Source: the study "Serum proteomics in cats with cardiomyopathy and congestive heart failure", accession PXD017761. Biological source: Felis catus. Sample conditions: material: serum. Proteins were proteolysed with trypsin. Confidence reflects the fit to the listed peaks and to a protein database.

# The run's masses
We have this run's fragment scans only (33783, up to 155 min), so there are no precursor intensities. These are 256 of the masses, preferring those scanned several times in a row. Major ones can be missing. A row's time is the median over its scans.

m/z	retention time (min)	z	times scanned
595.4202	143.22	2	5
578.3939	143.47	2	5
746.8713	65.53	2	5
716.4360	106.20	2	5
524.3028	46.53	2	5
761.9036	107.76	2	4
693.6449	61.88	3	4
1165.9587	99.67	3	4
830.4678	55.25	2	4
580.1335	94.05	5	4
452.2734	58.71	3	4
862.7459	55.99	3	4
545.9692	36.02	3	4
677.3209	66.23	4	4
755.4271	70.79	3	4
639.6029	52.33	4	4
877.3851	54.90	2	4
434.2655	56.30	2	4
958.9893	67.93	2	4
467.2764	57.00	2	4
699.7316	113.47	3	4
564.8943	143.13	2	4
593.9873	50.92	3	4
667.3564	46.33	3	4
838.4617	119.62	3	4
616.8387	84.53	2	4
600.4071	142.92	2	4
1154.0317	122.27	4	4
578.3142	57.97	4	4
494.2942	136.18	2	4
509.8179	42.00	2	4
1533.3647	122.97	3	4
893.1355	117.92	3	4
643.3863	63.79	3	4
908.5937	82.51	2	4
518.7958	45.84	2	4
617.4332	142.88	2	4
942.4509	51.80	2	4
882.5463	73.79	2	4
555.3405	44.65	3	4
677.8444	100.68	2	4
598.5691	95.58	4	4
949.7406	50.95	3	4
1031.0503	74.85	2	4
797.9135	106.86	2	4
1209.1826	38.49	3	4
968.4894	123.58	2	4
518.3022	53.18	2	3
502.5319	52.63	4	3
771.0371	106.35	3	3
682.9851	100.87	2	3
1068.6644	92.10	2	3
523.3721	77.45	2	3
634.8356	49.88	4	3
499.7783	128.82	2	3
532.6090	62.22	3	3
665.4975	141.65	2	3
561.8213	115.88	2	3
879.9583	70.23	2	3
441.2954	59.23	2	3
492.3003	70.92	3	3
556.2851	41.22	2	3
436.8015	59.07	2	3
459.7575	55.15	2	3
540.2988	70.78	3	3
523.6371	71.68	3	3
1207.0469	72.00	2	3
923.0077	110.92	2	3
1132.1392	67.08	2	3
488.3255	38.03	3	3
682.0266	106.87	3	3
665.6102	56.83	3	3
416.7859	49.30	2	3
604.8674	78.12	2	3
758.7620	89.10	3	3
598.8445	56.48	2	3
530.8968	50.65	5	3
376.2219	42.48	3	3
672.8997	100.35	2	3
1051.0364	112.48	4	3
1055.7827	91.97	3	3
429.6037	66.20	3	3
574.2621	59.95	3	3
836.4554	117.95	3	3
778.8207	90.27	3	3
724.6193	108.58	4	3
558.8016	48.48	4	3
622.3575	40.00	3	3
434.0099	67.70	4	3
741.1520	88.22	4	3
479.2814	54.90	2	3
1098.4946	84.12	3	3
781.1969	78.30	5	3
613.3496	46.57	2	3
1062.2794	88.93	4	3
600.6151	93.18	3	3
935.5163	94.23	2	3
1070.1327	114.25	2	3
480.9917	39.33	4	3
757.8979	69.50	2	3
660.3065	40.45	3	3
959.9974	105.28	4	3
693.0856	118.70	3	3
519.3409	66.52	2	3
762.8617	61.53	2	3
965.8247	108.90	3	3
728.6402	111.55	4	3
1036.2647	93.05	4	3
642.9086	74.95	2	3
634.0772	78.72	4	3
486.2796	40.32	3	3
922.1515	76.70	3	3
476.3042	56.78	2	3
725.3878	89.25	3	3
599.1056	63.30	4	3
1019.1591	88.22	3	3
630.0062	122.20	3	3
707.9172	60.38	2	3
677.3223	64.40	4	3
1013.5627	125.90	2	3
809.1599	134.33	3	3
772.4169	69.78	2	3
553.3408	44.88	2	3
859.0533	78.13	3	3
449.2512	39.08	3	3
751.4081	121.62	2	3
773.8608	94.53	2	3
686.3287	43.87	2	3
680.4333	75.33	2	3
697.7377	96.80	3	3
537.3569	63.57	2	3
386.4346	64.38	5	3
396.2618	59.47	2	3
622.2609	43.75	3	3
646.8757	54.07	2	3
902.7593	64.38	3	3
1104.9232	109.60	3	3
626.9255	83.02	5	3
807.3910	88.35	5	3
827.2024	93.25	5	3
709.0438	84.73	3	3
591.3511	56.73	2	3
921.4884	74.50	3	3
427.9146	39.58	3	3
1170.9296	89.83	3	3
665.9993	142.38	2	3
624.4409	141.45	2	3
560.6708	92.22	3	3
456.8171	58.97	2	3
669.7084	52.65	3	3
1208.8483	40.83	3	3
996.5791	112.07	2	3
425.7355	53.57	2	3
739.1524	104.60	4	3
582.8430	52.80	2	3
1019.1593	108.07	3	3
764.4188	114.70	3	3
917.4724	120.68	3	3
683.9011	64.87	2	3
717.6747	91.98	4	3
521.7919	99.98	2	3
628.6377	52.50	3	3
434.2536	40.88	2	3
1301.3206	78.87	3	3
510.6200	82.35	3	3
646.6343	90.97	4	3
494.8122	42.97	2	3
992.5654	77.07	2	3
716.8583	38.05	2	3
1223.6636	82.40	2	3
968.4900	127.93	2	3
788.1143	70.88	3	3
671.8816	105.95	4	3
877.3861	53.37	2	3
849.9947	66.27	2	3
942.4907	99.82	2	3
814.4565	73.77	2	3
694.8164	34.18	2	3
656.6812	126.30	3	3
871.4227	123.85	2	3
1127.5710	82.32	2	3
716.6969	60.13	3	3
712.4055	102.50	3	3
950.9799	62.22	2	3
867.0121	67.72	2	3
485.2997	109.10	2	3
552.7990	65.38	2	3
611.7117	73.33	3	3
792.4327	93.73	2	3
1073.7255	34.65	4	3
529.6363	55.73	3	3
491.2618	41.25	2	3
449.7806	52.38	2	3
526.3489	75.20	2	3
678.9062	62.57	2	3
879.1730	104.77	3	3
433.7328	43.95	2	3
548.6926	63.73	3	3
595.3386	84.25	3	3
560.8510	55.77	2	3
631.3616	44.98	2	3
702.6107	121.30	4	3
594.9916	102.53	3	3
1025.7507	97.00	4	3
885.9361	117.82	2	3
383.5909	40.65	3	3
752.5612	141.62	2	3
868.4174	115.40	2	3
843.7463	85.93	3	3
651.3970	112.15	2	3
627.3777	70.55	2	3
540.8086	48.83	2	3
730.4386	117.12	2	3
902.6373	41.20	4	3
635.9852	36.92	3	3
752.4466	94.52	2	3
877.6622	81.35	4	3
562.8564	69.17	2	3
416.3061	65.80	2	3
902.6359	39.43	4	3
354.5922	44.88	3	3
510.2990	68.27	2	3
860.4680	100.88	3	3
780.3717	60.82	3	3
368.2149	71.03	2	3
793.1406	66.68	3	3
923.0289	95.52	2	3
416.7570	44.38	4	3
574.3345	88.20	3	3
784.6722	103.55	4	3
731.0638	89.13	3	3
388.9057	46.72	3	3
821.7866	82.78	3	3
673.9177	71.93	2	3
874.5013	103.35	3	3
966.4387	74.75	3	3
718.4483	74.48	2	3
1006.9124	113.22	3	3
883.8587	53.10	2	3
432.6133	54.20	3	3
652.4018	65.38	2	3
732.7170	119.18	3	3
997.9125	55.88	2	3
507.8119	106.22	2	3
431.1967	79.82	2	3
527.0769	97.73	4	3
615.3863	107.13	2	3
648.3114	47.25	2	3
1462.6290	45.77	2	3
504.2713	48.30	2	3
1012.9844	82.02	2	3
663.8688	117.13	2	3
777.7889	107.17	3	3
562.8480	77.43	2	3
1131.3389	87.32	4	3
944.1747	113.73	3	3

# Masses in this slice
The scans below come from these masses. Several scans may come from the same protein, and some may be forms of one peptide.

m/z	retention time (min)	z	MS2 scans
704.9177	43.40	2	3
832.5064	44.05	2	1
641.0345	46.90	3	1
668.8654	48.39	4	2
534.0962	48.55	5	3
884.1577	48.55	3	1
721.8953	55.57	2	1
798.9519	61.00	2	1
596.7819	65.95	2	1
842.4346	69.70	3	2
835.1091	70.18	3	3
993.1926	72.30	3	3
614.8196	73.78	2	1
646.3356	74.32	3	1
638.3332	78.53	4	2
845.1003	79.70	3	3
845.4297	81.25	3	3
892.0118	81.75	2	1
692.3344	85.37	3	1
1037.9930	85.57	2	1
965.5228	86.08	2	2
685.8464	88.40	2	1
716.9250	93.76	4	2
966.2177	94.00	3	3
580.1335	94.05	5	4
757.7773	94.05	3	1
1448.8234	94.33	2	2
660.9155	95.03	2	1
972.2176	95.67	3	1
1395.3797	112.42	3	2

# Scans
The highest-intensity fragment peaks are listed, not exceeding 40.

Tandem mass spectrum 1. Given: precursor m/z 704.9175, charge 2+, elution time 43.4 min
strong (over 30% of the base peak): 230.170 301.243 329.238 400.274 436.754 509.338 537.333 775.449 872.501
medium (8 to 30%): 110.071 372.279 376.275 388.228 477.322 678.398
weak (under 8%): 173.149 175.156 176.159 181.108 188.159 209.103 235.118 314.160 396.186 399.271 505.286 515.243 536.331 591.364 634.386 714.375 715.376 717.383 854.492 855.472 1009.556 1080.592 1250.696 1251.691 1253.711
Possible peptides:
#1 [TMT6plex]-VAHPPSNTK[TMT6plex] [99%]
Protein: Ig-like domain-containing protein (A0ABI7Y1J8)
Interpreted peaks: immonium H at 110.07, int. AH-CO at 181.11, int. AH at 209.10, cleaved tag at 230.17, int. HP at 235.12, a1 at 301.24, b1 at 329.24, a2 at 372.28, y1 at 376.28, y5(2+) at 388.23, int. PPSN at 396.19, b2 at 400.27, y6(2+) at 436.75, y2 at 477.32, y7(2+) at 505.29, a3 at 509.34, b3 at 537.33, y3 at 591.36, b4 at 634.39, y4 at 678.40, y5 at 775.45, y6-H2O at 854.49, y6-NH3 at 855.47, y6 at 872.50, y7 at 1009.56, y8 at 1080.59

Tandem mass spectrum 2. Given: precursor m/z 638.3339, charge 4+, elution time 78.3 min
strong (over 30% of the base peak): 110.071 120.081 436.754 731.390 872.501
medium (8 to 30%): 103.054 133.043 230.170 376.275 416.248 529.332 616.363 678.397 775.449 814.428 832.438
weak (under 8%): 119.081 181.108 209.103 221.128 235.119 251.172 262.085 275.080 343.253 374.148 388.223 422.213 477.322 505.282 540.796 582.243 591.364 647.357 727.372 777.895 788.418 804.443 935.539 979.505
Possible peptides:
#1 [TMT6plex]-WLSETFTC[Carbamidomethyl]NVAHPPSNTK[TMT6plex] via the M+3 peak [99%]
Protein: Ig-like domain-containing protein (A0ABI7Y1J8)
Interpreted peaks: immonium H at 110.07, immonium F at 120.08, immonium C(cam) at 133.04, int. AH-CO at 181.11, int. AH at 209.10, cleaved tag at 230.17, int. HP at 235.12, int. TC[Carbamidomethyl] at 262.09, int. C[Carbamidomethyl]N at 275.08, int. C[Carbamidomethyl]NV at 374.15, y1 at 376.28, b1 at 416.25, int. NVAH at 422.21, y6(2+) at 436.75, y2 at 477.32, y7(2+) at 505.28, b2 at 529.33, y3 at 591.36, b3 at 616.36, y10(2+) at 647.36, y4 at 678.40, y11(2+) at 727.37, y5 at 775.45, y12(2+) at 777.90, y6 at 872.50

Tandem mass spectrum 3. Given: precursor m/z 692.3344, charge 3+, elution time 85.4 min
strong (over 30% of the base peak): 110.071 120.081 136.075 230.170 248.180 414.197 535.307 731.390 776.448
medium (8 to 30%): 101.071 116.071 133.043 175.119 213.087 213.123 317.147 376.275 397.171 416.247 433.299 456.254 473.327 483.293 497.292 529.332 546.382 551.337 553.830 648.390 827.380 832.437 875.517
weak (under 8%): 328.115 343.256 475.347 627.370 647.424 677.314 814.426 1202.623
Possible peptides:
#1 [TMT6plex]-WLSDTFTC[Carbamidomethyl]NVAHPPSN [90%]
Protein: a variant or close relative of Ig-like domain-containing protein (A0ABI7Y1J8)
Interpreted peaks: immonium H at 110.07, immonium F at 120.08, immonium C(cam) at 133.04, cleaved tag at 230.17, y3 at 317.15, y4-NH3 at 397.17, y4 at 414.20, b1 at 416.25, b2 at 529.33, b4 at 731.39, b5-H2O at 814.43, b5 at 832.44

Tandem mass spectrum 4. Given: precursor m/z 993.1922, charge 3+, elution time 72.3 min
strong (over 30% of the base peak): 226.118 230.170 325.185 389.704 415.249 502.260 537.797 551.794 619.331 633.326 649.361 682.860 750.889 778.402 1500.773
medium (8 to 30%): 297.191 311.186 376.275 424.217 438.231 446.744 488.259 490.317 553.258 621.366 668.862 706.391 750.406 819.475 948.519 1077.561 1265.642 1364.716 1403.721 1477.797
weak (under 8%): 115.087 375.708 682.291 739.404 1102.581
Possible peptides:
#1 [TMT6plex]-GQPHEPQVYVLPPTQEELSENK[TMT6plex] [99%]
Protein: a variant or close relative of Ig-like domain-containing protein (A0ABI7Y1J8)
Interpreted peaks: int. QP at 226.12, cleaved tag at 230.17, b4(2+) at 325.19, y1 at 376.28, b5(2+) at 389.70, b2 at 415.25, int. PPTQ at 424.22, b6(2+) at 438.23, y2 at 490.32, b7(2+) at 502.26, b8(2+) at 551.79, int. PPTQE at 553.26, a4 at 621.37, b9(2+) at 633.33, b4 at 649.36, b10(2+) at 682.86, y4 at 706.39, b11(2+) at 739.40, a5 at 750.41, y11(2+) at 750.89, b5 at 778.40, y5 at 819.48, y6 at 948.52, y7 at 1077.56, b8 at 1102.58, b9 at 1265.64, b10 at 1364.72, y10 at 1403.72, b11 at 1477.80, y11 at 1500.77

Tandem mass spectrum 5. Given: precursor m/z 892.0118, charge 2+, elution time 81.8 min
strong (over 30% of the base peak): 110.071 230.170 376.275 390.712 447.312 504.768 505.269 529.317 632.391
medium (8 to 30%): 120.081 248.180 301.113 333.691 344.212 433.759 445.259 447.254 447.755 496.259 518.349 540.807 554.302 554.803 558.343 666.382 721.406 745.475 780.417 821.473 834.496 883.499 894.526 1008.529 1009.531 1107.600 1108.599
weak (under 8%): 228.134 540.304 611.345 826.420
Possible peptides:
#1 [TMT6plex]-NTLYLQMNSLK[TMT6plex] [95%]
Protein: Ig-like domain-containing protein (A0ABI7Y1J8)
Interpreted peaks: cleaved tag at 230.17, b1 at 344.21, y1 at 376.28, b2 at 445.26, b3 at 558.34, b4 at 721.41, y5 at 821.47, b5 at 834.50, parent-NH3(2+) at 883.50
Likely also present: [TMT6plex]-LGEHNIDVLEGNEQFINAAK[TMT6plex], 3+, precursor 890.48. Ions: y2 at 447.31, y3 at 518.35, b3 at 529.32, y4 at 632.39, y5 at 745.48, b5 at 780.42, b7 at 1008.53, b8 at 1107.60

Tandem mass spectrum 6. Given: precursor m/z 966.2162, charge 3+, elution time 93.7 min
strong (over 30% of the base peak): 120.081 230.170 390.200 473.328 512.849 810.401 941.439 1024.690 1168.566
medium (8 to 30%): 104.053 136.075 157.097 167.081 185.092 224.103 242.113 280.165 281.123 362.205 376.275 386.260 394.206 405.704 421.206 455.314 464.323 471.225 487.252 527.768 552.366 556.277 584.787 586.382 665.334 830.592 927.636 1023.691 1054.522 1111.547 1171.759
Possible peptides:
#1 [TMT6plex]-C[Carbamidomethyl]PPPEMLGGPSIFIFPPK[TMT6plex]PK[TMT6plex] [99%]
Protein: Ig-like domain-containing protein (A0ABI7Y1J8)
Interpreted peaks: immonium M at 104.05, immonium F at 120.08, int. PS-CO at 157.10, int. PS-H2O at 167.08, int. PS at 185.09, int. GPS-H2O at 224.10, cleaved tag at 230.17, int. GPS at 242.11, a1 at 362.21, y1 at 376.28, b1 at 390.20, int. PPPE at 421.21, y2-H2O at 455.31, y4(2+) at 464.32, int. PEML at 471.23, y2 at 473.33, b2 at 487.25, y5(2+) at 512.85, int. PPK[TMT6plex] at 552.37, y6(2+) at 586.38, int. PPPEML at 665.33, b5 at 810.40, y3 at 830.59, y4 at 927.64, b6 at 941.44, y5 at 1024.69, b7 at 1054.52, b8 at 1111.55, b9 at 1168.57, y6 at 1171.76

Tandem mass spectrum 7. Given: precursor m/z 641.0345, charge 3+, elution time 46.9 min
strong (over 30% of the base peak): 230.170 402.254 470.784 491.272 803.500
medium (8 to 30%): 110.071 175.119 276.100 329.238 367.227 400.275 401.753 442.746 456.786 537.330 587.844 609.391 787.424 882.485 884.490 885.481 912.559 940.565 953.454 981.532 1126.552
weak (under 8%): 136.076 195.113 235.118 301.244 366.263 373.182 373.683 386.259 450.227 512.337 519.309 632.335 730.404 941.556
Possible peptides:
#1 [TMT6plex]-K[TMT6plex]TDHPPGPK[TMT6plex]PC[Carbamidomethyl] [99%]
Protein: Ig-like domain-containing protein (A0ABI7Y1J8)
Interpreted peaks: immonium H at 110.07, int. PP at 195.11, cleaved tag at 230.17, int. HP at 235.12, y2 at 276.10, b3(2+) at 402.25, y6(2+) at 442.75, b4(2+) at 470.78, y7(2+) at 491.27, int. GPK[TMT6plex] at 512.34, b5(2+) at 519.31, int. PGPK[TMT6plex] at 609.39, y4 at 730.40, y5 at 787.42, b3 at 803.50, y6 at 884.49, a4 at 912.56, b4 at 940.57, y7 at 981.53

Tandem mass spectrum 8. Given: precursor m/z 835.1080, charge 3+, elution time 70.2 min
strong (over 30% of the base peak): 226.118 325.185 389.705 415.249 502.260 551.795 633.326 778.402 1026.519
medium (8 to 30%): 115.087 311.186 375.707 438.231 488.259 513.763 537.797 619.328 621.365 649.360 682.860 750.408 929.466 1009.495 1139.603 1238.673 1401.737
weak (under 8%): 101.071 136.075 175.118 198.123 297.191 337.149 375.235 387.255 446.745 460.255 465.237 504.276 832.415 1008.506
Possible peptides:
#1 [TMT6plex]-GQPHEPQVYVLPPAQEELSR [99%]
Protein: a variant or close relative of Ig-like domain-containing protein (A0ABI7Y1J8)
Interpreted peaks: immonium Q at 101.07, immonium Y at 136.08, y1 at 175.12, int. QP-CO at 198.12, int. QP at 226.12, b4(2+) at 325.19, y3 at 375.24, a2 at 387.26, b5(2+) at 389.71, b2 at 415.25, b6(2+) at 438.23, y8(2+) at 465.24, b7(2+) at 502.26, y4 at 504.28, y9(2+) at 513.76, b8(2+) at 551.80, a4 at 621.37, b4 at 649.36, b10(2+) at 682.86, a5 at 750.41, b5 at 778.40, y7 at 832.42, y8 at 929.47, y9-H2O at 1008.51, y9-NH3 at 1009.50, y9 at 1026.52, y10 at 1139.60, y11 at 1238.67, y12 at 1401.74

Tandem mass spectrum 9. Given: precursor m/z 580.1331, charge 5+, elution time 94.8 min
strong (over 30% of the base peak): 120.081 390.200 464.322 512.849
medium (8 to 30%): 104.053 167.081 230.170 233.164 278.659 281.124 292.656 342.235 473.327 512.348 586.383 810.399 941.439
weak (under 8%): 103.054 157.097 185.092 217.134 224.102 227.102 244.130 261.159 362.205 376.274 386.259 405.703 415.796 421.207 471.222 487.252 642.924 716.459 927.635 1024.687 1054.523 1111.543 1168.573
The same neutral mass as scan 6, at another charge. Shared peaks include that scan's b9, y1, y2, y4, y4(2+), y5, y5(2+) and y6(2+).
Possible peptides:
#1 [TMT6plex]-C[Carbamidomethyl]PPPEMLGGPSIFIFPPK[TMT6plex]PK[TMT6plex] [99%]
Protein: Ig-like domain-containing protein (A0ABI7Y1J8)
Interpreted peaks: immonium M at 104.05, immonium F at 120.08, int. PS-CO at 157.10, int. PS-H2O at 167.08, int. PS at 185.09, int. PE at 227.10, cleaved tag at 230.17, int. IF-CO at 233.16, int. IF at 261.16, y5(3+) at 342.24, a1 at 362.21, y1 at 376.27, b1 at 390.20, y3(2+) at 415.80, int. PPPE at 421.21, y4(2+) at 464.32, int. PEML at 471.22, y2 at 473.33, b2 at 487.25, y5(2+) at 512.85, y6(2+) at 586.38, y7(2+) at 642.92, y8(2+) at 716.46, b5 at 810.40, y4 at 927.64, b6 at 941.44, y5 at 1024.69, b7 at 1054.52, b8 at 1111.54, b9 at 1168.57

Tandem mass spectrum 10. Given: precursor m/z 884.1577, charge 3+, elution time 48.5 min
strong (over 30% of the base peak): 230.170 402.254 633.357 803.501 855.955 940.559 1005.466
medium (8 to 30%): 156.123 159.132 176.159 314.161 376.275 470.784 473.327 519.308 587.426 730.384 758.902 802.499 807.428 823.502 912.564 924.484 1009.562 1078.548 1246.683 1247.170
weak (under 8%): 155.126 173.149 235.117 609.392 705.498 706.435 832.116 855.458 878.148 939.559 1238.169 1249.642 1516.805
Against scan 7, this peptide measures about 729.37 Da heavier. Shared peaks include scan 7's b3, b3(2+), b4, b4(2+) and b5(2+). Moved by the same mass, divided by the ion's charge: scan 7's y2 to 1005.47 (y6 here), y5 to 1516.81 (y9 here), y6(2+) to 807.43 (y10(2+) here), y7(2+) to 855.96 (y11(2+) here).
Possible peptides:
#1 [TMT6plex]-K[TMT6plex]TDHPPGPK[TMT6plex]PC[Carbamidomethyl]DC[Carbamidomethyl]PK[TMT6plex] [99%]
Protein: Ig-like domain-containing protein (A0ABI7Y1J8)
Interpreted peaks: cleaved tag at 230.17, int. HP at 235.12, y1 at 376.28, b3(2+) at 402.25, b4(2+) at 470.78, y2 at 473.33, b5(2+) at 519.31, b1 at 587.43, int. PGPK[TMT6plex] at 609.39, y3 at 633.36, y9(2+) at 758.90, b3 at 803.50, y10(2+) at 807.43, b9(2+) at 823.50, y11(2+) at 855.96, parent-H2O(3+) at 878.15, a4 at 912.56, y12(2+) at 924.48, b4 at 940.56, y6 at 1005.47, b12(2+) at 1009.56, y9 at 1516.81

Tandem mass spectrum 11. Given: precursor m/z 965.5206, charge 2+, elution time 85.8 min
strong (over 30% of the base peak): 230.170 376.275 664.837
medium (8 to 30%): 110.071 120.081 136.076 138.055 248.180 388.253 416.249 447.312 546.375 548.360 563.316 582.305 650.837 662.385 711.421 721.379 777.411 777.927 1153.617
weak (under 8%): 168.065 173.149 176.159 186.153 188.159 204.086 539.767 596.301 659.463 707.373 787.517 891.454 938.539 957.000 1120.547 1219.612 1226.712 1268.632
Possible peptides:
#1 [TMT6plex]-WFVDNTQVYTAK[TMT6plex] [99%]
Protein: Ig-like domain-containing protein (A0ABI7Y1J8)
Interpreted peaks: immonium F at 120.08, immonium Y at 136.08, cleaved tag at 230.17, y1 at 376.28, a1 at 388.25, b1 at 416.25, y2 at 447.31, y3 at 548.36, b2 at 563.32, b3 at 662.39, y4 at 711.42, b4 at 777.41, b5 at 891.45

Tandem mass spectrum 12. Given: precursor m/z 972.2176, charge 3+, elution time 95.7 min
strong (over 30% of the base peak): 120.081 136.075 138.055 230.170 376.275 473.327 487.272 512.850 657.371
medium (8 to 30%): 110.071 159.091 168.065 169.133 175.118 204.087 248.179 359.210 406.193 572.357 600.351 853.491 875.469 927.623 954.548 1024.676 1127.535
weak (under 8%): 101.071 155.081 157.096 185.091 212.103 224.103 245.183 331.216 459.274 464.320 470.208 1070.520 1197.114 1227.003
Possible peptides:
#1 [TMT6plex]-C[Carbamidomethyl]PPPEM[Oxidation]LGGPSIFIFPPK[TMT6plex]PK[TMT6plex] via the M+2 peak [70%]
Protein: Ig-like domain-containing protein (A0ABI7Y1J8), if the peptide is right
Interpreted peaks: immonium F at 120.08, int. GGP at 212.10, cleaved tag at 230.17, y1 at 376.28, y4(2+) at 464.32, y2 at 473.33, y5(2+) at 512.85, y4 at 927.62, y5 at 1024.68, b7 at 1070.52, b8 at 1127.54

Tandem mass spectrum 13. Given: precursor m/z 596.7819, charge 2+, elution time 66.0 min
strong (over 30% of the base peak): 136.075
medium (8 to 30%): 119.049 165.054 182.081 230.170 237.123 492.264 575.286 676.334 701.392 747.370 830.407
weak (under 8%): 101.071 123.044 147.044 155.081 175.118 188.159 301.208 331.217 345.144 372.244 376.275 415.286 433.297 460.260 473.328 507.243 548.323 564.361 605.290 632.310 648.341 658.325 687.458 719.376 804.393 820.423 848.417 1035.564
Possible peptides:
#1 [TMT6plex]-TEDTATYY [99%]
Protein: Ig-like domain-containing protein (A0ABI7Y1J8)
Interpreted peaks: immonium Y at 136.08, y1 at 182.08, cleaved tag at 230.17, b1 at 331.22, y2 at 345.14, b2 at 460.26, b3 at 575.29, a4 at 648.34, b4-H2O at 658.33, b4 at 676.33, a5 at 719.38, b5 at 747.37, a6 at 820.42, b6-H2O at 830.41, b6 at 848.42

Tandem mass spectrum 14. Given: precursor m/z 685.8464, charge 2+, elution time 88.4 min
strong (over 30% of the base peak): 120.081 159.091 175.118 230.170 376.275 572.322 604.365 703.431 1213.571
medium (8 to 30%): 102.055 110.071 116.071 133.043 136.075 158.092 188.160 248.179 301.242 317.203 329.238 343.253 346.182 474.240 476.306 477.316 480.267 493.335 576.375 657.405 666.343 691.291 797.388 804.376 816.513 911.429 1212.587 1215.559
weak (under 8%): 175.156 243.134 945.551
Possible peptides:
#1 [TMT6plex]-SYWMNWVR [99%]
Protein: Ig-like domain-containing protein (A0ABI7Y1J8)
Interpreted peaks: immonium Y at 136.08, y1-NH3 at 158.09, immonium W at 159.09, y1 at 175.12, cleaved tag at 230.17, b1 at 317.20, b2 at 480.27, b3 at 666.34, b4 at 797.39, b5 at 911.43
Likely also present: [TMT6plex]-VFQVLETSDLGC[Carbamidomethyl]GAGGGR, 3+, precursor 684.68. Ions: y4 at 346.18, y6 at 474.24, b2 at 476.31, b3 at 604.37, y8 at 691.29, b4 at 703.43, y9 at 804.38

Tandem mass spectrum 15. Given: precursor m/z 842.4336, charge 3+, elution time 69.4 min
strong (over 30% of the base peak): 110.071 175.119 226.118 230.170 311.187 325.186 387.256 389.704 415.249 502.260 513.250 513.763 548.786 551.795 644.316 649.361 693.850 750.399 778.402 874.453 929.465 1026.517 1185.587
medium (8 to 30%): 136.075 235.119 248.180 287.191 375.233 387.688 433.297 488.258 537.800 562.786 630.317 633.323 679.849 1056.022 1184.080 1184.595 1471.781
Possible peptides: unknown

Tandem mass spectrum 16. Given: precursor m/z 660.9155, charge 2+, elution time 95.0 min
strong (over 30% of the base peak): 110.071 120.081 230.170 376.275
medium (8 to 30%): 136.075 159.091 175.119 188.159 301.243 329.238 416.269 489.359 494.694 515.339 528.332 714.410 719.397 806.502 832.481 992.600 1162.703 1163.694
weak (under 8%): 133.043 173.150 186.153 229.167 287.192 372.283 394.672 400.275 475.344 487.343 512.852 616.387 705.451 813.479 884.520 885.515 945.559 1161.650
Possible peptides:
#1 [TMT6plex]-VSVTCLIK[TMT6plex] [99%]
Protein: a variant or close relative of Ig-like domain-containing protein (A0ABI7Y1J8)
Interpreted peaks: cleaved tag at 230.17, a1 at 301.24, b1 at 329.24, y1 at 376.28, b2 at 416.27, a3 at 487.34, y2 at 489.36, b3 at 515.34, b4 at 616.39, y4 at 705.45, b5 at 719.40, y5 at 806.50, b6 at 832.48, b7 at 945.56, y7 at 992.60

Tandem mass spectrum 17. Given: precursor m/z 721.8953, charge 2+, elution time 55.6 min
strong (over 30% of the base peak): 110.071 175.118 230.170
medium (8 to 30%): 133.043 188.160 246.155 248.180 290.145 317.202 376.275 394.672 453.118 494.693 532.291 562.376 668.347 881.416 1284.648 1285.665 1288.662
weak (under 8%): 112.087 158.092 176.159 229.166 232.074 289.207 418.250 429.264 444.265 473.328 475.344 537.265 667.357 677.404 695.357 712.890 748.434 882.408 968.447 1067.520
Possible peptides:
#1 [TMT6plex]-GSTGYADSVK[TMT6plex] [98%]
Protein: Ig-like domain-containing protein (A0ABI7Y1J8)
Interpreted peaks: cleaved tag at 230.17, y1 at 376.28, y2 at 475.34, b4 at 532.29, y3 at 562.38, a5 at 667.36, y4 at 677.40, b5 at 695.36, parent-H2O(2+) at 712.89, y5 at 748.43, b7 at 881.42, b8 at 968.45, b9 at 1067.52

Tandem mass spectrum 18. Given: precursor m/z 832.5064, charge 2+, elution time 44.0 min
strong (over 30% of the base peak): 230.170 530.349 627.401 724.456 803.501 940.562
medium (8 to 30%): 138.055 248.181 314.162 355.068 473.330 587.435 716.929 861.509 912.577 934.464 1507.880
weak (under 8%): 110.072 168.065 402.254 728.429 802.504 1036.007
Compared with scan 7, the neutral mass is about 257.08 Da lighter. Recurring here: scan 7's b3 and b4. Shifted by that mass: that scan's y4 to 473.33 (y2 here), y5 to 530.35 (y3 here), y6 to 627.40 (y4 here), y7 to 724.46 (y5 here).
Possible peptides:
#1 [TMT6plex]-K[TMT6plex]TDHPPGPK[TMT6plex] [99%]
Protein: Ig-like domain-containing protein (A0ABI7Y1J8)
Interpreted peaks: immonium H at 110.07, cleaved tag at 230.17, y2 at 473.33, y3 at 530.35, b1 at 587.44, y4 at 627.40, y5 at 724.46, b3 at 803.50, y6 at 861.51, b4 at 940.56

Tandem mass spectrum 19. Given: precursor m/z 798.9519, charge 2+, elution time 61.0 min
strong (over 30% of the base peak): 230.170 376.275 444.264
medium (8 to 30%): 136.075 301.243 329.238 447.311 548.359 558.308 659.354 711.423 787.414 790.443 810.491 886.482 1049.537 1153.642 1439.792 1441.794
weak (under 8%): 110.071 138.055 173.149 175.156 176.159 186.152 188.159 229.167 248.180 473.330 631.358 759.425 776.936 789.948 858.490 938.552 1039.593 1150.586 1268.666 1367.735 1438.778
Against scan 11, this peptide measures about 333.14 Da lighter. Shared peaks include scan 11's y1, y2, y3 and y4. Shifted by that mass: that scan's b3 to 329.24 (b1 here), b4 to 444.26 (b2 here), b5 to 558.31 (b3 here).
Possible peptides:
#1 [TMT6plex]-VDNTQVYTAK[TMT6plex] [99%]
Protein: Ig-like domain-containing protein (A0ABI7Y1J8)
Interpreted peaks: immonium Y at 136.08, cleaved tag at 230.17, a1 at 301.24, b1 at 329.24, y1 at 376.28, b2 at 444.26, y2 at 447.31, y3 at 548.36, b3 at 558.31, a4 at 631.36, b4 at 659.35, y4 at 711.42, b5 at 787.41, parent-H2O(2+) at 789.95, parent-NH3(2+) at 790.44, y5 at 810.49, a6 at 858.49, b6 at 886.48, y6 at 938.55, y7 at 1039.59, b7 at 1049.54, b8 at 1150.59, y8 at 1153.64, y9 at 1268.67

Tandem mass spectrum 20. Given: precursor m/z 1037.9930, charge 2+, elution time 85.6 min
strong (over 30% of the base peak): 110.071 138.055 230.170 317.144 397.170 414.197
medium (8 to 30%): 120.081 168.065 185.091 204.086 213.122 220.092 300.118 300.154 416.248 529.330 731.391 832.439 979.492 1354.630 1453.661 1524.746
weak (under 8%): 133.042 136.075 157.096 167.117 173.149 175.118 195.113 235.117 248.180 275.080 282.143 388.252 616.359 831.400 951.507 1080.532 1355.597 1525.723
Same neutral mass as scan 3, at another charge and at about the same time. Shared peaks include scan 3's b1, b2, b4, b5, y3 and y4.
Possible peptides:
#1 [TMT6plex]-WLSDTFTC[Carbamidomethyl]NVAHPPSN [99%]
Protein: a variant or close relative of Ig-like domain-containing protein (A0ABI7Y1J8)
Interpreted peaks: immonium H at 110.07, immonium F at 120.08, immonium C(cam) at 133.04, int. PS-CO at 157.10, int. PP-CO at 167.12, int. PS at 185.09, int. PP at 195.11, y2 at 220.09, cleaved tag at 230.17, int. HP at 235.12, int. C[Carbamidomethyl]N at 275.08, int. PPS at 282.14, y3-NH3 at 300.12, y3 at 317.14, a1 at 388.25, y4-NH3 at 397.17, y4 at 414.20, b1 at 416.25, b2 at 529.33, b3 at 616.36, b4 at 731.39, b12(2+) at 831.40, b5 at 832.44, a6 at 951.51, b6 at 979.49, b9 at 1354.63, b11 at 1524.75

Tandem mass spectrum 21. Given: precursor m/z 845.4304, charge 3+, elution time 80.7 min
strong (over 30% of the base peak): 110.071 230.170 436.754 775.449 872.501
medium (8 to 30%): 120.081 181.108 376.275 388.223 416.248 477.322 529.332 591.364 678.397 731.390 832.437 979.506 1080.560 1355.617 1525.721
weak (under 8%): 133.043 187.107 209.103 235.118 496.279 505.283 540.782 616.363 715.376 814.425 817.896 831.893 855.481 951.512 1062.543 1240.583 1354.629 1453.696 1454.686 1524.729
Relative to scan 3, this peptide measures about 459.29 Da heavier. The peaks in common include scan 3's b1, b2, b4 and b5.
Possible peptides:
#1 [TMT6plex]-WLSDTFTC[Carbamidomethyl]N[Deamidated]VAHPPSNTK[TMT6plex] [75%]
#2 [TMT6plex]-WLSDTFTC[Carbamidomethyl]NVAHPPSNTK[TMT6plex] via the M+1 peak [15%]
Either deamidation, or the instrument picked a heavier isotope.
Protein: a variant or close relative of Ig-like domain-containing protein (A0ABI7Y1J8)
Interpreted peaks, assuming the first: immonium H at 110.07, immonium F at 120.08, immonium C(cam) at 133.04, int. AH-CO at 181.11, int. AH at 209.10, cleaved tag at 230.17, int. HP at 235.12, y1 at 376.28, b1 at 416.25, y6(2+) at 436.75, y2 at 477.32, y7-H2O(2+) at 496.28, y7(2+) at 505.28, b2 at 529.33, y3 at 591.36, b3 at 616.36, y4 at 678.40, b4 at 731.39, y5 at 775.45, b5-H2O at 814.43, b12(2+) at 831.89, b5 at 832.44, y6-NH3 at 855.48, y6 at 872.50, a6 at 951.51, b6 at 979.51, b7-H2O at 1062.54, b7 at 1080.56, b8 at 1240.58, b9 at 1355.62, b10 at 1454.69, b11 at 1525.72

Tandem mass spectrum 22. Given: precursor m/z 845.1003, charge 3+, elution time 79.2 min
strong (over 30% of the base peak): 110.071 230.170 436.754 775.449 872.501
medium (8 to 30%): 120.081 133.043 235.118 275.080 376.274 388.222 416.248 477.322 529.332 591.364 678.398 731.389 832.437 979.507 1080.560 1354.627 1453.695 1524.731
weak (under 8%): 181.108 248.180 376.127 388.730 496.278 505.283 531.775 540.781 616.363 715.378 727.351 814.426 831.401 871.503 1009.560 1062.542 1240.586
Compared with scan 3, this peptide measures about 458.30 Da heavier. Recurring here: scan 3's b1, b2, b4 and b5. Moved by the same mass: scan 3's y3 to 775.45 (y5 here), y4 to 872.50 (y6 here).
Possible peptides:
#1 [TMT6plex]-WLSDTFTC[Carbamidomethyl]NVAHPPSNTK[TMT6plex] [99%]
Protein: a variant or close relative of Ig-like domain-containing protein (A0ABI7Y1J8)
Interpreted peaks: immonium H at 110.07, immonium F at 120.08, immonium C(cam) at 133.04, cleaved tag at 230.17, int. HP at 235.12, int. C[Carbamidomethyl]N at 275.08, int. TC[Carbamidomethyl]N at 376.13, y1 at 376.27, b1 at 416.25, y6(2+) at 436.75, y2 at 477.32, y7-H2O(2+) at 496.28, y7(2+) at 505.28, b2 at 529.33, y3 at 591.36, b3 at 616.36, y4 at 678.40, b4 at 731.39, y5 at 775.45, b5-H2O at 814.43, b12(2+) at 831.40, b5 at 832.44, y6 at 872.50, b6 at 979.51, y7 at 1009.56, b7-H2O at 1062.54, b7 at 1080.56, b8 at 1240.59, b9 at 1354.63, b10 at 1453.70, b11 at 1524.73

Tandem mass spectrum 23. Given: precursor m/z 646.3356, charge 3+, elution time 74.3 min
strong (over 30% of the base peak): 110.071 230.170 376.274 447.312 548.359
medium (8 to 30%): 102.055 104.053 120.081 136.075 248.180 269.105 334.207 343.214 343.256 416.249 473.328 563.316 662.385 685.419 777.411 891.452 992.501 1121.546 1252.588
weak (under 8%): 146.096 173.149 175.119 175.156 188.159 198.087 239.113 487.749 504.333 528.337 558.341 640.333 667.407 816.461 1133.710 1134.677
Possible peptides:
#1 [TMT6plex]-WFVDNTEMHTAK[TMT6plex] [99%]
Protein: a variant or close relative of Ig-like domain-containing protein (A0ABI7Y1J8)
Interpreted peaks: immonium E at 102.06, immonium M at 104.05, immonium H at 110.07, immonium F at 120.08, cleaved tag at 230.17, int. HT at 239.11, int. MH at 269.11, y4-H2O(2+) at 334.21, y4(2+) at 343.21, y1 at 376.27, b1 at 416.25, y2 at 447.31, y3 at 548.36, b2 at 563.32, parent-H2O(3+) at 640.33, b3 at 662.39, y4-H2O at 667.41, y4 at 685.42, b4 at 777.41, y5 at 816.46, b5 at 891.45, b6 at 992.50, b7 at 1121.55, b8 at 1252.59

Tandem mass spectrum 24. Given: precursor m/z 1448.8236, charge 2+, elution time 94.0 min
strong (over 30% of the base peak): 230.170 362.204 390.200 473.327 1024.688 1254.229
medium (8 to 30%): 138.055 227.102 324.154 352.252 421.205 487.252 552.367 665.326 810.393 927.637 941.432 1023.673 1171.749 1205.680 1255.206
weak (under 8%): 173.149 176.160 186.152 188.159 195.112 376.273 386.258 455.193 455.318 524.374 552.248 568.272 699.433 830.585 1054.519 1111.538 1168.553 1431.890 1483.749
Same neutral mass as scan 9, in a different charge state. Shared peaks include scan 9's b6, b7, b8, b9, y1, y2, y4 and y5.
Possible peptides:
#1 [TMT6plex]-C[Carbamidomethyl]PPPEMLGGPSIFIFPPK[TMT6plex]PK[TMT6plex] [99%]
Protein: Ig-like domain-containing protein (A0ABI7Y1J8)
Interpreted peaks: int. PP at 195.11, int. PE at 227.10, cleaved tag at 230.17, int. PPE at 324.15, a1 at 362.20, y1 at 376.27, b1 at 390.20, int. PPPE at 421.21, int. PPEM at 455.19, y2-H2O at 455.32, y2 at 473.33, b2 at 487.25, int. PPPEM at 552.25, int. PPK[TMT6plex] at 552.37, int. PPEML at 568.27, int. PPPEML at 665.33, int. FPPK[TMT6plex] at 699.43, b5 at 810.39, y3 at 830.59, y4 at 927.64, b6 at 941.43, y5 at 1024.69, b7 at 1054.52, b8 at 1111.54, b9 at 1168.55, y6 at 1171.75, y18(2+) at 1205.68, y19(2+) at 1254.23, y8 at 1431.89

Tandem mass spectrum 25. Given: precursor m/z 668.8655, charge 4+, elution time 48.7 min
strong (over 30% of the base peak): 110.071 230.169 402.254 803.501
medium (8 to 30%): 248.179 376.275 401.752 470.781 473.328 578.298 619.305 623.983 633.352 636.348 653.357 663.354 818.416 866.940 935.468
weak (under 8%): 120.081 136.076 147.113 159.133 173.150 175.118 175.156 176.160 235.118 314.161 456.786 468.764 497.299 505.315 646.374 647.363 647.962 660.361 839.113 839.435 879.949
Possible peptides:
#1 [TMT6plex]-K[TMT6plex]TDHPPGPK[TMT6plex]PC[Carbamidomethyl]DC[Carbamidomethyl]PK[TMT6plex] + a sodium ion in place of a proton (+21.982 Da) (site open) [40%]
Protein: Ig-like domain-containing protein (A0ABI7Y1J8), if the peptide is right
Interpreted peaks: immonium H at 110.07, cleaved tag at 230.17, int. HP at 235.12, y1 at 376.28, b3(2+) at 402.25, b4(2+) at 470.78, y2 at 473.33, y11(3+) at 578.30, y12(3+) at 623.98, y3 at 633.35, b8-NH3(2+) at 636.35, b3 at 803.50, y10(2+) at 818.42, y11(2+) at 866.94, y12(2+) at 935.47

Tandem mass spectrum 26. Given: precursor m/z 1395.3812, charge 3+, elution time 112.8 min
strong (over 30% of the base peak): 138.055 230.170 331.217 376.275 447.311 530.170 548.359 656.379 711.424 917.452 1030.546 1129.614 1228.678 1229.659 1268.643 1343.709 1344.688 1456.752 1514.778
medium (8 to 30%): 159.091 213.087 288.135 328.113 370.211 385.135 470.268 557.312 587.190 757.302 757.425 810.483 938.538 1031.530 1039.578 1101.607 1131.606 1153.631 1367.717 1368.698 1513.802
Relative to scan 11, the neutral mass is about 2254.10 Da heavier. The peaks in common include scan 11's y1, y2, y3 and y4.
Possible peptides:
#1 [TMT6plex]-TPEVTC[Carbamidomethyl]LVVDLGPDDSDVQITWFVDNTQVYTAK[TMT6plex] [90%]
Protein: Ig-like domain-containing protein (A0ABI7Y1J8)
Interpreted peaks: immonium W at 159.09, int. PD at 213.09, cleaved tag at 230.17, int. TW at 288.14, int. PDD at 328.11, b1 at 331.22, y1 at 376.28, int. GPDD at 385.14, y2 at 447.31, int. PDDSD at 530.17, y3 at 548.36, b3 at 557.31, b4 at 656.38, y4 at 711.42, b5 at 757.43, y5 at 810.48, b6 at 917.45, y6 at 938.54, b7 at 1030.55, y7 at 1039.58, a8 at 1101.61, b8 at 1129.61, y8 at 1153.63, b9 at 1228.68, y9 at 1268.64, b10 at 1343.71, y10 at 1367.72, b12 at 1513.80, y11 at 1514.78

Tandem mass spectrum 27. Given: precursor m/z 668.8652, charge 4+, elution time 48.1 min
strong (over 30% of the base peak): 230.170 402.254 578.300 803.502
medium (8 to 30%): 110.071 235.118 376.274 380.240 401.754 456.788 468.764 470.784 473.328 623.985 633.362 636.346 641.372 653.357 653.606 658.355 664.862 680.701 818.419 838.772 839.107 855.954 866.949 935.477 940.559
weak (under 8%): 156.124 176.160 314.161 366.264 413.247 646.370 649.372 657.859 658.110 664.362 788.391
Possible peptides:
#1 [TMT6plex]-K[TMT6plex]TDHPPGPK[TMT6plex]PC[Carbamidomethyl]DC[Carbamidomethyl]PK[TMT6plex] + a sodium ion in place of a proton (+21.982 Da) (site open) [40%]
Protein: Ig-like domain-containing protein (A0ABI7Y1J8), if the peptide is right
Interpreted peaks: immonium H at 110.07, cleaved tag at 230.17, int. HP at 235.12, y1 at 376.27, b3(2+) at 402.25, b4(2+) at 470.78, y2 at 473.33, y11(3+) at 578.30, y12(3+) at 623.99, y3 at 633.36, parent-H2O(4+) at 664.36, b12(3+) at 680.70, b3 at 803.50, y10(2+) at 818.42, y11(2+) at 866.95, y12(2+) at 935.48, b4 at 940.56

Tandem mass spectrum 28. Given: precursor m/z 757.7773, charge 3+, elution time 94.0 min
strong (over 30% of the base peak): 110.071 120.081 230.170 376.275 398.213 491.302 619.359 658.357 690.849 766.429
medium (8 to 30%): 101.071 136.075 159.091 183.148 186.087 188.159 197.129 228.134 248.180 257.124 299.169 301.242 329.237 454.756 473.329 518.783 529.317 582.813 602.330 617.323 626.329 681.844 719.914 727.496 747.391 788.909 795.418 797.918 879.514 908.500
Possible peptides: no confident match

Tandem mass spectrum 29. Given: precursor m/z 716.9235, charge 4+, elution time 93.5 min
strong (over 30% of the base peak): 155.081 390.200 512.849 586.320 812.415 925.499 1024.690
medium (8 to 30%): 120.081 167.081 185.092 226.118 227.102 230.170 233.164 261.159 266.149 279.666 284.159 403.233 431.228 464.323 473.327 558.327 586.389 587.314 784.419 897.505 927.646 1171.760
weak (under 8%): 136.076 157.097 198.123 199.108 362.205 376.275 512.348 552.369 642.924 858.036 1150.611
Possible peptides:
#1 [TMT6plex]-C[Carbamidomethyl]PVPEIPGAPSVFIFPPK[TMT6plex]PK[TMT6plex] [99%]
Protein: a variant or close relative of Ig-like domain-containing protein (A0ABI7Y1J8)
Interpreted peaks: immonium F at 120.08, int. PG at 155.08, int. PS-CO at 157.10, int. PS-H2O at 167.08, int. PS at 185.09, int. PE-CO at 199.11, int. PGA at 226.12, int. PE at 227.10, cleaved tag at 230.17, int. FI-CO at 233.16, int. FI at 261.16, int. PSV-H2O at 266.15, int. PSV at 284.16, a1 at 362.21, y1 at 376.28, b1 at 390.20, int. PSVF at 431.23, y4(2+) at 464.32, y2 at 473.33, y5(2+) at 512.85, int. PPK[TMT6plex] at 552.37, a3 at 558.33, b3 at 586.32, y6(2+) at 586.39, y7(2+) at 642.92, a5 at 784.42, b5 at 812.42, y11(2+) at 858.04, a6 at 897.51, b6 at 925.50, y4 at 927.65, y5 at 1024.69, b9 at 1150.61, y6 at 1171.76

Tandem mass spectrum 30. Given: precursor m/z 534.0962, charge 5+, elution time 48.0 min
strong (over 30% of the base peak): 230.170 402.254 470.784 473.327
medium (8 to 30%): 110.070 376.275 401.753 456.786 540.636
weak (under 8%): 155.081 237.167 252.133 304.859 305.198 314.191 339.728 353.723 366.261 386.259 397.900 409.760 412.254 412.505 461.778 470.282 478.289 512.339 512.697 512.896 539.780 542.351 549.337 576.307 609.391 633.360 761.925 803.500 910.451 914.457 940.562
Possible peptides:
#1 [TMT6plex]-K[TMT6plex]TDHPP[Oxidation]GPK[TMT6plex]PC[Carbamidomethyl]DC[Carbamidomethyl]PK[TMT6plex] [35%]
Protein: Ig-like domain-containing protein (A0ABI7Y1J8), if the peptide is right
Interpreted peaks: immonium H at 110.07, int. GP at 155.08, cleaved tag at 230.17, y2(2+) at 237.17, b4(3+) at 314.19, y1 at 376.28, b3(2+) at 402.25, b4-H2O(2+) at 461.78, b4(2+) at 470.78, y2 at 473.33, int. GPK[TMT6plex] at 512.34, y11(3+) at 576.31, int. GPK[TMT6plex]P at 609.39, y3 at 633.36, b3 at 803.50, b4 at 940.56

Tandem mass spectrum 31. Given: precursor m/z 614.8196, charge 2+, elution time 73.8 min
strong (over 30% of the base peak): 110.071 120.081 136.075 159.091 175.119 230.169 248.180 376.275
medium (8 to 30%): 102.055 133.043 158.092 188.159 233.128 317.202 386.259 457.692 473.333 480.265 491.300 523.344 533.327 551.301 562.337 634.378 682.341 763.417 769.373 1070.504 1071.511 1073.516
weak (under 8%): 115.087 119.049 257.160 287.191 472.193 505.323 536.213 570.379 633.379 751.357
Possible peptides:
#1 [TMT6plex]-SYAMSWVR [99%]
Protein: a variant or close relative of Ig-like domain-containing protein (A0ABI7Y1J8)
Interpreted peaks: immonium Y at 136.08, y1-NH3 at 158.09, immonium W at 159.09, y1 at 175.12, cleaved tag at 230.17, y2-NH3 at 257.16, b1 at 317.20, b2 at 480.27, b3 at 551.30, b4 at 682.34, b5-H2O at 751.36, b5 at 769.37

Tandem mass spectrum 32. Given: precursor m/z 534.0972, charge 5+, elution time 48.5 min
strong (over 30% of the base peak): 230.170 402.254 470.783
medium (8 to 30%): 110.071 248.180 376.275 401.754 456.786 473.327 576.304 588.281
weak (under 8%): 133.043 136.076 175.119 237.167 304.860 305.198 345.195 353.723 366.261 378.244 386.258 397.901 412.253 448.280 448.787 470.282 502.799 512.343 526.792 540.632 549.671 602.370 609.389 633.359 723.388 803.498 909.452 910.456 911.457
Possible peptides:
#1 [TMT6plex]-K[TMT6plex]TDHPP[Oxidation]GPK[TMT6plex]PC[Carbamidomethyl]DC[Carbamidomethyl]PK[TMT6plex] [35%]
Protein: Ig-like domain-containing protein (A0ABI7Y1J8), if the peptide is right
Interpreted peaks: immonium H at 110.07, immonium C(cam) at 133.04, cleaved tag at 230.17, y2(2+) at 237.17, y1 at 376.28, b3(2+) at 402.25, b4(2+) at 470.78, y2 at 473.33, y11(3+) at 576.30, int. GPK[TMT6plex]P at 609.39, y3 at 633.36, b3 at 803.50

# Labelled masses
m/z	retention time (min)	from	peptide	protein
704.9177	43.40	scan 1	[TMT6plex]-VAHPPSNTK[TMT6plex]	Ig-like domain-containing protein (A0ABI7Y1J8)
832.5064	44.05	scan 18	[TMT6plex]-K[TMT6plex]TDHPPGPK[TMT6plex]	Ig-like domain-containing protein (A0ABI7Y1J8)
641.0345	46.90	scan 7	[TMT6plex]-K[TMT6plex]TDHPPGPK[TMT6plex]PC[Carbamidomethyl]	Ig-like domain-containing protein (A0ABI7Y1J8)
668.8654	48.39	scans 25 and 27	[TMT6plex]-K[TMT6plex]TDHPPGPK[TMT6plex]PC[Carbamidomethyl]DC[Carbamidomethyl]PK[TMT6plex], carrying a sodium ion in place of a proton (+21.982 Da) at an undetermined site (only a guess)	Ig-like domain-containing protein (A0ABI7Y1J8), if the peptide is right
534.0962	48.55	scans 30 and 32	[TMT6plex]-K[TMT6plex]TDHPP[Oxidation]GPK[TMT6plex]PC[Carbamidomethyl]DC[Carbamidomethyl]PK[TMT6plex] (only a guess)	Ig-like domain-containing protein (A0ABI7Y1J8), if the peptide is right
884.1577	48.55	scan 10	[TMT6plex]-K[TMT6plex]TDHPPGPK[TMT6plex]PC[Carbamidomethyl]DC[Carbamidomethyl]PK[TMT6plex]	Ig-like domain-containing protein (A0ABI7Y1J8)
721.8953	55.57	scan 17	[TMT6plex]-GSTGYADSVK[TMT6plex]	Ig-like domain-containing protein (A0ABI7Y1J8)
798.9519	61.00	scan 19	[TMT6plex]-VDNTQVYTAK[TMT6plex]	Ig-like domain-containing protein (A0ABI7Y1J8)
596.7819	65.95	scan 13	[TMT6plex]-TEDTATYY	Ig-like domain-containing protein (A0ABI7Y1J8)
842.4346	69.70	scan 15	unknown	-
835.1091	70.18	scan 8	[TMT6plex]-GQPHEPQVYVLPPAQEELSR	a variant or close relative of Ig-like domain-containing protein (A0ABI7Y1J8)
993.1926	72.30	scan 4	[TMT6plex]-GQPHEPQVYVLPPTQEELSENK[TMT6plex]	a variant or close relative of Ig-like domain-containing protein (A0ABI7Y1J8)
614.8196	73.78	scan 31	[TMT6plex]-SYAMSWVR	a variant or close relative of Ig-like domain-containing protein (A0ABI7Y1J8)
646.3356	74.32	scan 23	[TMT6plex]-WFVDNTEMHTAK[TMT6plex]	a variant or close relative of Ig-like domain-containing protein (A0ABI7Y1J8)
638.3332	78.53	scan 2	[TMT6plex]-WLSETFTC[Carbamidomethyl]NVAHPPSNTK[TMT6plex] via the M+3 peak	Ig-like domain-containing protein (A0ABI7Y1J8)
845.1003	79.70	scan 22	[TMT6plex]-WLSDTFTC[Carbamidomethyl]NVAHPPSNTK[TMT6plex]	a variant or close relative of Ig-like domain-containing protein (A0ABI7Y1J8)
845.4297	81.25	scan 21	[TMT6plex]-WLSDTFTC[Carbamidomethyl]N[Deamidated]VAHPPSNTK[TMT6plex] (uncertain)	a variant or close relative of Ig-like domain-containing protein (A0ABI7Y1J8)
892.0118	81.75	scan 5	[TMT6plex]-NTLYLQMNSLK[TMT6plex]	Ig-like domain-containing protein (A0ABI7Y1J8)
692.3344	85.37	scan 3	[TMT6plex]-WLSDTFTC[Carbamidomethyl]NVAHPPSN	a variant or close relative of Ig-like domain-containing protein (A0ABI7Y1J8)
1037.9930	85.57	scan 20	[TMT6plex]-WLSDTFTC[Carbamidomethyl]NVAHPPSN	a variant or close relative of Ig-like domain-containing protein (A0ABI7Y1J8)
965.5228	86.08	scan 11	[TMT6plex]-WFVDNTQVYTAK[TMT6plex]	Ig-like domain-containing protein (A0ABI7Y1J8)
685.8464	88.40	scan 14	[TMT6plex]-SYWMNWVR	Ig-like domain-containing protein (A0ABI7Y1J8)
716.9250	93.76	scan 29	[TMT6plex]-C[Carbamidomethyl]PVPEIPGAPSVFIFPPK[TMT6plex]PK[TMT6plex]	a variant or close relative of Ig-like domain-containing protein (A0ABI7Y1J8)
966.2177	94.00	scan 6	[TMT6plex]-C[Carbamidomethyl]PPPEMLGGPSIFIFPPK[TMT6plex]PK[TMT6plex]	Ig-like domain-containing protein (A0ABI7Y1J8)
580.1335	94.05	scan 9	[TMT6plex]-C[Carbamidomethyl]PPPEMLGGPSIFIFPPK[TMT6plex]PK[TMT6plex]	Ig-like domain-containing protein (A0ABI7Y1J8)
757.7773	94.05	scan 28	unknown	-
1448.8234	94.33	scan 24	[TMT6plex]-C[Carbamidomethyl]PPPEMLGGPSIFIFPPK[TMT6plex]PK[TMT6plex]	Ig-like domain-containing protein (A0ABI7Y1J8)
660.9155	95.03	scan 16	[TMT6plex]-VSVTCLIK[TMT6plex]	a variant or close relative of Ig-like domain-containing protein (A0ABI7Y1J8)
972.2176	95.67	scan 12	[TMT6plex]-C[Carbamidomethyl]PPPEM[Oxidation]LGGPSIFIFPPK[TMT6plex]PK[TMT6plex] via the M+2 peak (uncertain)	Ig-like domain-containing protein (A0ABI7Y1J8), if the peptide is right
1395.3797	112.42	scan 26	[TMT6plex]-TPEVTC[Carbamidomethyl]LVVDLGPDDSDVQITWFVDNTQVYTAK[TMT6plex]	Ig-like domain-containing protein (A0ABI7Y1J8)

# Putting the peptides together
- Scans 1, 2, 3, 4, 5, 6, 7, 8, 9, 10, 11, 13, 14, 16, 17, 18, 19, 20, 21, 22, 23, 24, 26, 29 and 31: 21 peptides of Ig-like domain-containing protein (A0ABI7Y1J8) or of its close relatives. Scans 12, 25, 27, 30 and 32 may belong here too.